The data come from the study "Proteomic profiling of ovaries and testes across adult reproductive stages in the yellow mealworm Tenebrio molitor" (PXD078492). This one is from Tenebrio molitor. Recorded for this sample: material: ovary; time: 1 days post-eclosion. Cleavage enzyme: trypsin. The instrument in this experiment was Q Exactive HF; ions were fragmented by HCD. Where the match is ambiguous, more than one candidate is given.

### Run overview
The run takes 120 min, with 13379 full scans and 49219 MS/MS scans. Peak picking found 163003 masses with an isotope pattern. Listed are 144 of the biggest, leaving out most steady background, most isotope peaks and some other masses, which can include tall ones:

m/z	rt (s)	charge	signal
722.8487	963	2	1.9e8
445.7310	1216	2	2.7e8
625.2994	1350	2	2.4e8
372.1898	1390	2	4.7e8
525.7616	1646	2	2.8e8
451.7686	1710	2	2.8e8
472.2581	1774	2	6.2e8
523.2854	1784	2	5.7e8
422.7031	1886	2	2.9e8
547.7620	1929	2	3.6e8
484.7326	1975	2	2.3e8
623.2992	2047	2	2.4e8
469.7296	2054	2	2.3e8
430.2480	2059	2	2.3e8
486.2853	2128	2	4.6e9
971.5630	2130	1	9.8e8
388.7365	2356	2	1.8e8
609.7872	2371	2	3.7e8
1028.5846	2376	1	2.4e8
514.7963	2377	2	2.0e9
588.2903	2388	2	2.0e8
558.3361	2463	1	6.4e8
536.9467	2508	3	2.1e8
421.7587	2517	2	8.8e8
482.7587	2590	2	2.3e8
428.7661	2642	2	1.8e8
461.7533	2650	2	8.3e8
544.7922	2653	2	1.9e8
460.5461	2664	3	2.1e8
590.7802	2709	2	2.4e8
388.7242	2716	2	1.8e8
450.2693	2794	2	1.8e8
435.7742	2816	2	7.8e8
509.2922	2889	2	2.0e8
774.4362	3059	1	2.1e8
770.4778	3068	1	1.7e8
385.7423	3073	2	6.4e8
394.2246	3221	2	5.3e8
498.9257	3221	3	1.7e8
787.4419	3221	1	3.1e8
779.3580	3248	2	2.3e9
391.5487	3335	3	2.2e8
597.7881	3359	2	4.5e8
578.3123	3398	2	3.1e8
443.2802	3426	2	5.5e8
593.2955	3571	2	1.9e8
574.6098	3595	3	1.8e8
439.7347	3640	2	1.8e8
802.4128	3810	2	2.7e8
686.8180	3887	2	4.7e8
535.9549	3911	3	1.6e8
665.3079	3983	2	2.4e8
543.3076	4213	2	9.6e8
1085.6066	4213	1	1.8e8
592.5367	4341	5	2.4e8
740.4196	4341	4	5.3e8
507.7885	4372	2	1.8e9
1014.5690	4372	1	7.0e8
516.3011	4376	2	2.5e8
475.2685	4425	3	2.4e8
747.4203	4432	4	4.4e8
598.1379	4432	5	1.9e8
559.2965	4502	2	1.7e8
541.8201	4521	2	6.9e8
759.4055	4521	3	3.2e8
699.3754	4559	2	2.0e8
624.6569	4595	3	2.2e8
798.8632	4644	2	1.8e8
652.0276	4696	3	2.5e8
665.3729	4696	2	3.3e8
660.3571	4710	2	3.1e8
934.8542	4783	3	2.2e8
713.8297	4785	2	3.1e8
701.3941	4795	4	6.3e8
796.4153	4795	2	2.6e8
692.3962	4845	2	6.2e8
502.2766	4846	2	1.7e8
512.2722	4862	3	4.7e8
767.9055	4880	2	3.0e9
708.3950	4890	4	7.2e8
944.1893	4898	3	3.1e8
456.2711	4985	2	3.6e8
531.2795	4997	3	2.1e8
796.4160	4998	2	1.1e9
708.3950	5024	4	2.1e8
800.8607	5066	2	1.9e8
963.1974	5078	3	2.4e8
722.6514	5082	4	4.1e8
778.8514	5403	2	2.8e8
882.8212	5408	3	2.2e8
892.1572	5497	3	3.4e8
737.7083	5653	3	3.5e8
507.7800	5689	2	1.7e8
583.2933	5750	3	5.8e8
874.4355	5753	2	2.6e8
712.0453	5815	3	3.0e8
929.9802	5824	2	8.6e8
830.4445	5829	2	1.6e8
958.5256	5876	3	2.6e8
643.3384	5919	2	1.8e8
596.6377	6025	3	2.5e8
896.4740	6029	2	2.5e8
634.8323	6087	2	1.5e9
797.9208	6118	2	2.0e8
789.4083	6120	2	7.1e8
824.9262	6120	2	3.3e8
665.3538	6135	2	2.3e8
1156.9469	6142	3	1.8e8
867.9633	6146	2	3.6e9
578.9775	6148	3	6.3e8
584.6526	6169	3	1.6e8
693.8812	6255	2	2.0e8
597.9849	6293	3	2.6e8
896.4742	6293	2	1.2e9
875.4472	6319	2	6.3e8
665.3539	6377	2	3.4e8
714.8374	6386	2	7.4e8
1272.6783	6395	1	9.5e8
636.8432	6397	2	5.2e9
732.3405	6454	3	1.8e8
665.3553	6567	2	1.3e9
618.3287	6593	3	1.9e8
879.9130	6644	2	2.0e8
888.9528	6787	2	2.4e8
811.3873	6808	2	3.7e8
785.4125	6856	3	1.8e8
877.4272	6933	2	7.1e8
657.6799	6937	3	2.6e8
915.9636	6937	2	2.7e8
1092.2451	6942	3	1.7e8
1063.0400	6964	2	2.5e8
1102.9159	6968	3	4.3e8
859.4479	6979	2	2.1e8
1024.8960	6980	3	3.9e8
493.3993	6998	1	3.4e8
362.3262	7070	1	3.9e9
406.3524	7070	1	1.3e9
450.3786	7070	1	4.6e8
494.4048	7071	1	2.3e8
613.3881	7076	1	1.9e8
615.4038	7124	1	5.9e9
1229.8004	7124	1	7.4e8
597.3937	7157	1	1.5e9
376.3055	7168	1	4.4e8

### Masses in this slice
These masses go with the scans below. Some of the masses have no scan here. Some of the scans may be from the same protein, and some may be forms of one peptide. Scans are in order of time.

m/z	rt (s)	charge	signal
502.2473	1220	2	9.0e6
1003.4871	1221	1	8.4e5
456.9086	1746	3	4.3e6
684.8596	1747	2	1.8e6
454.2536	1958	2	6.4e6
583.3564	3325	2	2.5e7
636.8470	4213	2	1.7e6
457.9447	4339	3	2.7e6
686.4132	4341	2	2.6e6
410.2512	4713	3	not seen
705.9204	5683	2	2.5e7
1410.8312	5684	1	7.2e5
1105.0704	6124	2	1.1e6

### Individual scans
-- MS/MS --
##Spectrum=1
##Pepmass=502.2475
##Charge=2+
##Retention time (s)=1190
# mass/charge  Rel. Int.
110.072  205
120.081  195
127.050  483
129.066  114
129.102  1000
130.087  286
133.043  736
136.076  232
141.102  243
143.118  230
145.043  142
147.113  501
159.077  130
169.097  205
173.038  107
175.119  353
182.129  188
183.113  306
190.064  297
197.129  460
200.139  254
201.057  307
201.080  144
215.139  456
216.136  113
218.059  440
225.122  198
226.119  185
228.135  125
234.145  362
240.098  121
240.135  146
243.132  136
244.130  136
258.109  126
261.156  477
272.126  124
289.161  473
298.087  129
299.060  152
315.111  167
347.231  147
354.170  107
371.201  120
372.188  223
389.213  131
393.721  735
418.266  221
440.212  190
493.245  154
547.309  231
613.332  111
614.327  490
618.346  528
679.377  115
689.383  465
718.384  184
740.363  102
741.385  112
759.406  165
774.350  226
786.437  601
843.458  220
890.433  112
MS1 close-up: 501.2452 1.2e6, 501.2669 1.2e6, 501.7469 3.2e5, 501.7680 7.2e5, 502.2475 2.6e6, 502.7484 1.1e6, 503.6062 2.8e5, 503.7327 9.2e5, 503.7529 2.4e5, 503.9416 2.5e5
Best hit: C[+57.0215]GPAAEALSK
How sure: 99%
Could also be: none
From: Uncharacterized protein (GEV33_002357, A0A8J6LIT0)
Ions assigned:
* 129.102 = y1-H2O
* 130.087 = y1-NH3
* 133.043 = a1
* 147.113 = y1
* 190.064 = a2
* 216.136 = y2-H2O
* 218.059 = b2
* 226.119 = int(GPA)
* 234.145 = y2
* 240.135 = int(PAA)
* 272.126 = int(AAE)
* 315.111 = b3
* 347.231 = y3
* 393.721 = y8++
* 418.266 = y4
* 440.212 = int(PAAEA)
* 493.245 = p-H2O++
* 547.309 = y5
* 618.346 = y6
* 689.383 = y7
* 786.437 = y8
* 843.458 = y9

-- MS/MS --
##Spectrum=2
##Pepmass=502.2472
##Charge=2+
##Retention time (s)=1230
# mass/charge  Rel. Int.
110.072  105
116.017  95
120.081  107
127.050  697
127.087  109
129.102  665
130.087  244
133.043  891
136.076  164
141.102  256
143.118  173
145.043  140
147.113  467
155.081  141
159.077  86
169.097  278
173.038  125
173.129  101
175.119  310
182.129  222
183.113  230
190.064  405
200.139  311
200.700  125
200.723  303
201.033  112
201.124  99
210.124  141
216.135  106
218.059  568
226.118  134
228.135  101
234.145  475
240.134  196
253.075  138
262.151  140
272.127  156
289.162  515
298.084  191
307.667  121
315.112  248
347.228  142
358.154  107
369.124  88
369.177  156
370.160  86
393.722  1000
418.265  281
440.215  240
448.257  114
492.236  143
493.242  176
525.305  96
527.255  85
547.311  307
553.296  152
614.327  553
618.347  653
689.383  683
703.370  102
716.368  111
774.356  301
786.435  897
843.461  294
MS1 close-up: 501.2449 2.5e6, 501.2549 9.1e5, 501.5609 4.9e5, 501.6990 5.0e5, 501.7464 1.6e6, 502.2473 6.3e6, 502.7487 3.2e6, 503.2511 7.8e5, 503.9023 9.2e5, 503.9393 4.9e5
The same precursor as scan 1. The peaks in common include scan 1's y3, y4, y5, y6, y7, y8, y8++ and y9.
Best hit: C[+57.0215]GPAAEALSK
How sure: 99%
Could also be: none
From: Uncharacterized protein (GEV33_002357, A0A8J6LIT0)
Ions assigned:
* 127.087 = int(GP-CO)
* 129.102 = y1-H2O
* 130.087 = y1-NH3
* 133.043 = a1
* 141.102 = int(PA-CO)
* 147.113 = y1
* 155.081 = int(GP)
* 169.097 = int(PA)
* 173.129 = int(LS-CO)
* 183.113 = int(LS-H2O)
* 190.064 = a2
* 201.124 = int(LS)
* 216.135 = y2-H2O
* 218.059 = b2
* 226.118 = int(GPA)
* 234.145 = y2
* 240.134 = int(PAA)
* 315.112 = b3
* 347.228 = y3
* 369.177 = int(PAAE)
* 393.722 = y8++
* 418.265 = y4
* 440.215 = int(PAAEA)
* 493.242 = p-H2O++
* 547.311 = y5
* 553.296 = int(PAAEAL)
* 618.347 = y6
* 689.383 = y7
* 786.435 = y8
* 843.461 = y9

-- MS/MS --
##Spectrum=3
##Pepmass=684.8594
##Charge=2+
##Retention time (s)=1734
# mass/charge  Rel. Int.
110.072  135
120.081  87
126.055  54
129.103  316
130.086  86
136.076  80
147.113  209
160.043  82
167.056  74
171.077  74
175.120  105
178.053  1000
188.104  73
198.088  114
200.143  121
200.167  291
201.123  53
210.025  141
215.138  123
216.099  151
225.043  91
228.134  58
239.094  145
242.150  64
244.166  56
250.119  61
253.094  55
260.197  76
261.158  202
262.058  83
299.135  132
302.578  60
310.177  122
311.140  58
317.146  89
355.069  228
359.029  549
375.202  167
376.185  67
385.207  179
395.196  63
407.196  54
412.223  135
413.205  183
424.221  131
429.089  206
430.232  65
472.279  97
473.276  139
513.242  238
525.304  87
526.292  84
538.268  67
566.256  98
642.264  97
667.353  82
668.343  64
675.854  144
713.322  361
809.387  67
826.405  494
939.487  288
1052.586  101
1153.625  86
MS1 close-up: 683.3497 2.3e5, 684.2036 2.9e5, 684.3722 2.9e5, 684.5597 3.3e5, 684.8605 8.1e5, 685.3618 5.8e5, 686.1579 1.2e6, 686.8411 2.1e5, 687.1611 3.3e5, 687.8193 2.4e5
Best hit: QSTLIIAEHDNK
How sure: 99%
Could also be: none
From: Uncharacterized protein (GEV33_002357, A0A8J6LIT0)
Ions assigned:
* 110.072 = imm. H
* 129.103 = y1-H2O
* 130.086 = y1-NH3
* 147.113 = y1
* 188.104 = a2
* 198.088 = b2-H2O
* 216.099 = b2
* 261.158 = y2
* 299.135 = b3-H2O
* 317.146 = b3
* 376.185 = y3
* 412.223 = b4-H2O
* 413.205 = b4-NH3
* 430.232 = b4
* 513.242 = y4
* 525.304 = b5-H2O
* 526.292 = b5-NH3
* 675.854 = p-H2O++
* 713.322 = y6
* 809.387 = y7-NH3
* 826.405 = y7
* 939.487 = y8
* 1052.586 = y9
* 1153.625 = y10

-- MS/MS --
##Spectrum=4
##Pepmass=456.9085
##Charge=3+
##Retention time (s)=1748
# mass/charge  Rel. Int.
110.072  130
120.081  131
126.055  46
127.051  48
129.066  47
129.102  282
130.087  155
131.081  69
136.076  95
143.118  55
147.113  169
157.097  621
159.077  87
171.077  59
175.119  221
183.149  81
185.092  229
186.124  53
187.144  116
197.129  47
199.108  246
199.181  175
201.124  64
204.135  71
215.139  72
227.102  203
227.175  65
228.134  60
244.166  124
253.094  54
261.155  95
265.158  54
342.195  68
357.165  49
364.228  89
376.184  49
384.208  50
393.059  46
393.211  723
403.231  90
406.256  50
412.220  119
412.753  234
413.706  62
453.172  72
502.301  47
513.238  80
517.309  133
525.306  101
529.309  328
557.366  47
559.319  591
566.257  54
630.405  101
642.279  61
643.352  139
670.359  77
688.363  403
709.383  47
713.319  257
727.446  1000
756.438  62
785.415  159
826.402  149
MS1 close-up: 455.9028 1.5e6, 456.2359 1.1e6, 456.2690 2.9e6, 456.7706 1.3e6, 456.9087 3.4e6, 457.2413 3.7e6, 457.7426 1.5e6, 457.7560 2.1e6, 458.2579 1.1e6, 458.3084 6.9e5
Same neutral mass as scan 3, in a different charge state and at about the same time. Recurring here: that scan's y1, y2, y3, y4, y6 and y7.
Best hit: QSTLIIAEHDNK
How sure: 99%
Could also be: none
From: Uncharacterized protein (GEV33_002357, A0A8J6LIT0)
Ions assigned:
* 110.072 = imm. H
* 129.102 = y1-H2O
* 130.087 = y1-NH3
* 131.081 = y2++
* 147.113 = y1
* 261.155 = y2
* 357.165 = y6++
* 376.184 = y3
* 412.220 = b4-H2O
* 413.706 = y7++
* 453.172 = int(AEHD)
* 513.238 = y4
* 525.306 = b5-H2O
* 642.279 = y5
* 713.319 = y6
* 727.446 = b7
* 826.402 = y7

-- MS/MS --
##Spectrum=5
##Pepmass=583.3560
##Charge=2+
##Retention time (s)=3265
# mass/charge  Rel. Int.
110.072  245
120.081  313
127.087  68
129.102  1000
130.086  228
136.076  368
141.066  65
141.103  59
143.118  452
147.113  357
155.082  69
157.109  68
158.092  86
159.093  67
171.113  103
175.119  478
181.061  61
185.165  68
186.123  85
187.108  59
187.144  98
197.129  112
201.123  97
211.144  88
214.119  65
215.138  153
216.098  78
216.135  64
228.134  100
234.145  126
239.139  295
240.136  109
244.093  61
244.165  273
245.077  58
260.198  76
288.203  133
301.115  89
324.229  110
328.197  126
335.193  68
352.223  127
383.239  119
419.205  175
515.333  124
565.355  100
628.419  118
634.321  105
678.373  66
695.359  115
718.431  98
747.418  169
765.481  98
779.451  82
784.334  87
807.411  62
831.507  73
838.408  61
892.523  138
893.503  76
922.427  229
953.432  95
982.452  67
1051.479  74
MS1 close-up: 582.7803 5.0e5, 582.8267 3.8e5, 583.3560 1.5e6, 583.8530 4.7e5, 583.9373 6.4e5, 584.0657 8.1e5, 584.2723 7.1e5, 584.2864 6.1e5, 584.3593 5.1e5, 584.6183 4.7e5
Best hit: unidentified

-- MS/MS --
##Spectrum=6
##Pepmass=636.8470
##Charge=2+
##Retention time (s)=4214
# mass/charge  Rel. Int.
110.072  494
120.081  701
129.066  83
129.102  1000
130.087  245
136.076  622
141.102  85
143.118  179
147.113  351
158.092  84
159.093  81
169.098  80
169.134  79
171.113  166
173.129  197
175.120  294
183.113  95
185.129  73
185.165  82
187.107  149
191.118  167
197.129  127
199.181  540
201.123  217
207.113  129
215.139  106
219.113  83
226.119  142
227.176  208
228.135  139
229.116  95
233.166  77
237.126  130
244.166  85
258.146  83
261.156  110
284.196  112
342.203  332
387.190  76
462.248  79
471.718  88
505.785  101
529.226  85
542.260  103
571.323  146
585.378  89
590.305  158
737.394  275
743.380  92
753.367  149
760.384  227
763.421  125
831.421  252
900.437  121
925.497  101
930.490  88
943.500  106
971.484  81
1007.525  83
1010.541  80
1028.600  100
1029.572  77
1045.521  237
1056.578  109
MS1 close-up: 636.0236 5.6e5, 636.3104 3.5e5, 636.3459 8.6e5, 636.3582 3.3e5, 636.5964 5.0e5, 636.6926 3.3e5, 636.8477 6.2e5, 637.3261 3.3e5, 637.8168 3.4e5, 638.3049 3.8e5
Best hit: LLDVAGANLEEK isolated at M+1
How sure: 90%
Could also be: none
From: Xylulose kinase (GEV33_006386, A0A8J6HKP8)
Ions assigned:
* 129.102 = y1-H2O
* 130.087 = y1-NH3
* 147.113 = y1
* 199.181 = a2
* 227.176 = b2
* 228.135 = int(VAG)
* 258.146 = y2-H2O
* 342.203 = b3
* 387.190 = y3-H2O
* 760.384 = y7
* 831.421 = y8
* 930.490 = y9
* 1045.521 = y10

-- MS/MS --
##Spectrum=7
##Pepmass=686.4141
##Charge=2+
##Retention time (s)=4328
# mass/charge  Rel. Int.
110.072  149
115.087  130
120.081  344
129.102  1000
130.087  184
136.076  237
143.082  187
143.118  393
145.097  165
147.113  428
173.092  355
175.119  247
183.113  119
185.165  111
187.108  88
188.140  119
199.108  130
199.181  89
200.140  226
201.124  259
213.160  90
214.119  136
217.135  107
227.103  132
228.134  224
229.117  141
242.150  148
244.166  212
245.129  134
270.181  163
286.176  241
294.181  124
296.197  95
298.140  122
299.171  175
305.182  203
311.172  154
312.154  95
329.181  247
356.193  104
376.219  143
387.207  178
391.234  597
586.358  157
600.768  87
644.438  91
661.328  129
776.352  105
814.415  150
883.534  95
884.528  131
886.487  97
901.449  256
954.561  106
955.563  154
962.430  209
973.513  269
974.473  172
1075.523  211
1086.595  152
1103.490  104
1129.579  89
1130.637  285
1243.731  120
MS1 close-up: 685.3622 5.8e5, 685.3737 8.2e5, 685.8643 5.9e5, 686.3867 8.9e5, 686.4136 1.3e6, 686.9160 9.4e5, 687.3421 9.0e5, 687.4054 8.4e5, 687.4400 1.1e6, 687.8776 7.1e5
Best hit: KLGGEISVLVAGTK
How sure: 90%
Could also be: none
From: Uncharacterized protein (GEV33_002357, A0A8J6LIT0)
Ions assigned:
* 129.102 = y1-H2O
* 130.087 = y1-NH3
* 147.113 = y1
* 305.182 = y3
* 376.219 = y4
* 1130.637 = y12
* 1243.731 = y13

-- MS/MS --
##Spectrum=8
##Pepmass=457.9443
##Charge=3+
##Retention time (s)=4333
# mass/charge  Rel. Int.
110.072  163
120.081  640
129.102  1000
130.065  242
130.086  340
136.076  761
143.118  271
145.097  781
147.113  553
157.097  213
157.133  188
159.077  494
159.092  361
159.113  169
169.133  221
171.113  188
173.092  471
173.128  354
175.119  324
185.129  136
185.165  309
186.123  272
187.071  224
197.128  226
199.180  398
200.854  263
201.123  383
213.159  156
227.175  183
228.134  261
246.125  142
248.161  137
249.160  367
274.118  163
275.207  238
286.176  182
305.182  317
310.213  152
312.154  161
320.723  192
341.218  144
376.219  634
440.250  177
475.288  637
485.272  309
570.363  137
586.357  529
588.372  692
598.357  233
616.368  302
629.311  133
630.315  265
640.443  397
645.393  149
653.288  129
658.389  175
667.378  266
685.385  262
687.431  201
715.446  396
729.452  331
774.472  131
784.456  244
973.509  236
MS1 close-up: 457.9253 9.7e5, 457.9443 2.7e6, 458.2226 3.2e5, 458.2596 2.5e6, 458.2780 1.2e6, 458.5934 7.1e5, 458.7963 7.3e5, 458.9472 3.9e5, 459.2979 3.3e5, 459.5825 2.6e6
The same neutral mass as scan 7, in a different charge state and at about the same time. Recurring here: scan 7's y1, y3 and y4.
Best hit: KLGGEISVLVAGTK
How sure: 99%
Could also be: none
From: Uncharacterized protein (GEV33_002357, A0A8J6LIT0)
Ions assigned:
* 129.102 = y1-H2O
* 130.086 = y1-NH3
* 147.113 = y1
* 228.134 = int(LGG)
* 248.161 = y2
* 286.176 = y6-NH3++
* 305.182 = y3
* 341.218 = int(LVAG)
* 376.219 = y4
* 475.288 = y5
* 485.272 = b5
* 570.363 = y6-H2O
* 588.372 = y6
* 598.357 = b6
* 667.378 = b7-H2O
* 685.385 = b7
* 774.472 = y8
* 784.456 = b8

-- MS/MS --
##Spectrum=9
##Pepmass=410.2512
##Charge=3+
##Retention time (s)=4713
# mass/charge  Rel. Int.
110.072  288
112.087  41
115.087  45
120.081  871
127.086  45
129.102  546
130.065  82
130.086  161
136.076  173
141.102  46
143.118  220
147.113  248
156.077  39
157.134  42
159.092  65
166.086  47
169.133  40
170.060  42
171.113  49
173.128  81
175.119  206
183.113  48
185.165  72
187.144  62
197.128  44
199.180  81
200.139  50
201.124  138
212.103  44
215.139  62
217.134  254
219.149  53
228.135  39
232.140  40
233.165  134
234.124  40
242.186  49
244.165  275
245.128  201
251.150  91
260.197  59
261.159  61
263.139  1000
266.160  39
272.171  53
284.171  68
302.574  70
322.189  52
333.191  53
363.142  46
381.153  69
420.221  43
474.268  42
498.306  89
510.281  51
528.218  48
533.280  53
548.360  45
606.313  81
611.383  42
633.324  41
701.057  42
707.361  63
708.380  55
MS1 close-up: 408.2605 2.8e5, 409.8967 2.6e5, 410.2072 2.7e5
Best hit: [+57.0215]-QLAKLDSRLK
How sure: 35%
Could also be: none
From: Uncharacterized protein (GEV33_002357, A0A8J6LIT0), if the peptide is right
Ions assigned:
* 112.087 = imm. R-NH3
* 129.102 = y1-H2O
* 130.086 = y1-NH3
* 147.113 = y1
* 200.139 = y3-NH3++
* 242.186 = y2-H2O
* 260.197 = y2
* 498.306 = b4
* 611.383 = b5

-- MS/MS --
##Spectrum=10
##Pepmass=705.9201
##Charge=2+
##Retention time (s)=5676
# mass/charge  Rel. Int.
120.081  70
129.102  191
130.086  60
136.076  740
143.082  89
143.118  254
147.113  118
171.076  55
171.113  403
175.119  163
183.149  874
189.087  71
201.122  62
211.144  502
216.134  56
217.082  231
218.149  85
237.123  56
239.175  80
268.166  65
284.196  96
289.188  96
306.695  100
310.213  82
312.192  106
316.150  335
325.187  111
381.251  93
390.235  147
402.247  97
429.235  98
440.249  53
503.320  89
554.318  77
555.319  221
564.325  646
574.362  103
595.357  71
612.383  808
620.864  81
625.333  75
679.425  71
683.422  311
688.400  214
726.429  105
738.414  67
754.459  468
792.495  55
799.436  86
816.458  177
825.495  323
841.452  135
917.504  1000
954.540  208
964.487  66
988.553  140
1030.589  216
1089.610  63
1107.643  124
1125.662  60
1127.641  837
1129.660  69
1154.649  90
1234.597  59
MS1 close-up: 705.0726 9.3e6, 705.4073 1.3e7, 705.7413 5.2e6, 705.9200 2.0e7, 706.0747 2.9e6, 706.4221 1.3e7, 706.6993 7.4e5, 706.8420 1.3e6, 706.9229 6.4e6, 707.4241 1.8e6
Best hit: GLLPITQNALTAAK
How sure: 99%
Could also be: none
From: Uncharacterized protein (GEV33_002357, A0A8J6LIT0)
Ions assigned:
* 129.102 = y1-H2O
* 130.086 = y1-NH3
* 143.118 = a2
* 147.113 = y1
* 171.113 = b2
* 201.122 = y2-NH3
* 218.149 = y2
* 284.196 = b3
* 289.188 = y3
* 312.192 = int(PIT)
* 381.251 = b4
* 390.235 = y4
* 440.249 = int(PITQ)
* 503.320 = y5
* 555.319 = y11-H2O++
* 564.325 = y11++
* 574.362 = y6
* 620.864 = y12++
* 625.333 = int(PITQNA)
* 688.400 = y7
* 799.436 = y8-NH3
* 816.458 = y8
* 917.504 = y9
* 1030.589 = y10
* 1127.641 = y11

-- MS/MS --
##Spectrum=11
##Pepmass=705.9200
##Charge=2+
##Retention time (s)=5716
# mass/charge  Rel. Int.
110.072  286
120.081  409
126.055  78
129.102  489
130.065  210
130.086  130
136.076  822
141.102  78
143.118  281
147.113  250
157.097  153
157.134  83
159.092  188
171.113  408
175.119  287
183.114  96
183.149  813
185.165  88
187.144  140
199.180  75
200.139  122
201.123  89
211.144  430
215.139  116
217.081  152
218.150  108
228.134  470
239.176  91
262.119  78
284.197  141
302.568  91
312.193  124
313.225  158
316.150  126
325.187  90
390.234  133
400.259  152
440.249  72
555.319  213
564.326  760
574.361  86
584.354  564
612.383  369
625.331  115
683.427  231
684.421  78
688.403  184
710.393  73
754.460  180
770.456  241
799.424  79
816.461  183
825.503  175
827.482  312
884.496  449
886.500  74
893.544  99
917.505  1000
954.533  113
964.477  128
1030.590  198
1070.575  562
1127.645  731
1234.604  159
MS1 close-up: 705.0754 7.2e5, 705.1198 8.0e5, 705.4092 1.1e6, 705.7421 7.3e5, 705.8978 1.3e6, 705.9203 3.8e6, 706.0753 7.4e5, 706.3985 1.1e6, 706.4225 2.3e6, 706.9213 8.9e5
Same precursor as scan 10. The peaks in common include scan 10's y4, y6, y7, y8, y9, y10, y11 and y11++.
Best hit: GLLPITQNALTAAK
How sure: 99%
Could also be: none
From: Uncharacterized protein (GEV33_002357, A0A8J6LIT0)
Ions assigned:
* 129.102 = y1-H2O
* 130.086 = y1-NH3
* 143.118 = a2
* 147.113 = y1
* 171.113 = b2
* 200.139 = y2-H2O
* 201.123 = y2-NH3
* 218.150 = y2
* 284.197 = b3
* 312.193 = int(PIT)
* 390.234 = y4
* 440.249 = int(PITQ)
* 555.319 = y11-H2O++
* 564.326 = y11++
* 574.361 = y6
* 625.331 = int(PITQNA)
* 688.403 = y7
* 799.424 = y8-NH3
* 816.461 = y8
* 917.505 = y9
* 1030.590 = y10
* 1127.645 = y11

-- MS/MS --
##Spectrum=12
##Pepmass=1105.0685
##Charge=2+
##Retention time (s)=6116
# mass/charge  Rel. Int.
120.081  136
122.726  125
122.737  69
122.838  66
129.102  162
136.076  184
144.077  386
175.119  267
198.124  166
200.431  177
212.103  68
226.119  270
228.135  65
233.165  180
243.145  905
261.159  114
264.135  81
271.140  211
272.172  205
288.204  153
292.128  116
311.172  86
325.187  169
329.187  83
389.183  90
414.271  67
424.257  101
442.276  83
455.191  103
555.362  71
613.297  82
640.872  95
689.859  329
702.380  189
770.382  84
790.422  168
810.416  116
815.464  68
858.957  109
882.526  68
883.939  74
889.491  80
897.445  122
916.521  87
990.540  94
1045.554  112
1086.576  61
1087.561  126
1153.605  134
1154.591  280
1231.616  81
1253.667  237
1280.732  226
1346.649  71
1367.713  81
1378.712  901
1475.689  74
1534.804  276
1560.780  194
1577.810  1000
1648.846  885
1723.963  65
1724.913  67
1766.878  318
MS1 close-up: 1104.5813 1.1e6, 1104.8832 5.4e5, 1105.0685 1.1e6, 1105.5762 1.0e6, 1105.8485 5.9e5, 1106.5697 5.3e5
Best hit: LGATVPSNTNVGSISPYFVER isolated at M+1
How sure: 90%
Could also be: none
From: Xylulose kinase (GEV33_006386, A0A8J6HKP8)
Ions assigned:
* 120.081 = imm. F
* 136.076 = imm. Y
* 175.119 = y1
* 325.187 = b4-H2O
* 424.257 = b5-H2O
* 810.416 = y6
* 883.939 = y16++
* 897.445 = y7
* 1154.591 = y10
* 1253.667 = y11
* 1367.713 = y12
* 1766.878 = y16

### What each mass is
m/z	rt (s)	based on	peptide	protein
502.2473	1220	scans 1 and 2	C[+57.0215]GPAAEALSK	Uncharacterized protein (A0A8J6LIT0)
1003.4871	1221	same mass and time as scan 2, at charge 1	C[+57.0215]GPAAEALSK	Uncharacterized protein (A0A8J6LIT0)
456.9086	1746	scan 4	QSTLIIAEHDNK	Uncharacterized protein (A0A8J6LIT0)
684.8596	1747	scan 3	QSTLIIAEHDNK	Uncharacterized protein (A0A8J6LIT0)
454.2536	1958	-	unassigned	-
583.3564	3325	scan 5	unassigned	-
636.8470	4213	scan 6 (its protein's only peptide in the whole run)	LLDVAGANLEEK isolated at M+1	Xylulose kinase (A0A8J6HKP8) (rests on one peptide)
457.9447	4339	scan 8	KLGGEISVLVAGTK	Uncharacterized protein (A0A8J6LIT0)
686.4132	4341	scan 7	KLGGEISVLVAGTK	Uncharacterized protein (A0A8J6LIT0)
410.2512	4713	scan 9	[+57.0215]-QLAKLDSRLK (only a guess)	Uncharacterized protein (A0A8J6LIT0), if the peptide is right
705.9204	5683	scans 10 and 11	GLLPITQNALTAAK	Uncharacterized protein (A0A8J6LIT0)
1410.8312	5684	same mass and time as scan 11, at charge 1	GLLPITQNALTAAK	Uncharacterized protein (A0A8J6LIT0)
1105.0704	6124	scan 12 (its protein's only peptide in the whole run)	LGATVPSNTNVGSISPYFVER isolated at M+1	Xylulose kinase (A0A8J6HKP8) (rests on one peptide)

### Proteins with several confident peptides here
- Scans 1, 2, 3, 4, 7, 8, 10 and 11: 4 peptides of Uncharacterized protein (GEV33_002357, A0A8J6LIT0). These scans cover residues 2138-2187 of its 2450 residues. Scan 9 may belong here too.
- Scans 6 and 12: 2 peptides of Xylulose kinase (GEV33_006386, A0A8J6HKP8). These scans cover residues 197-229 of its 252 residues.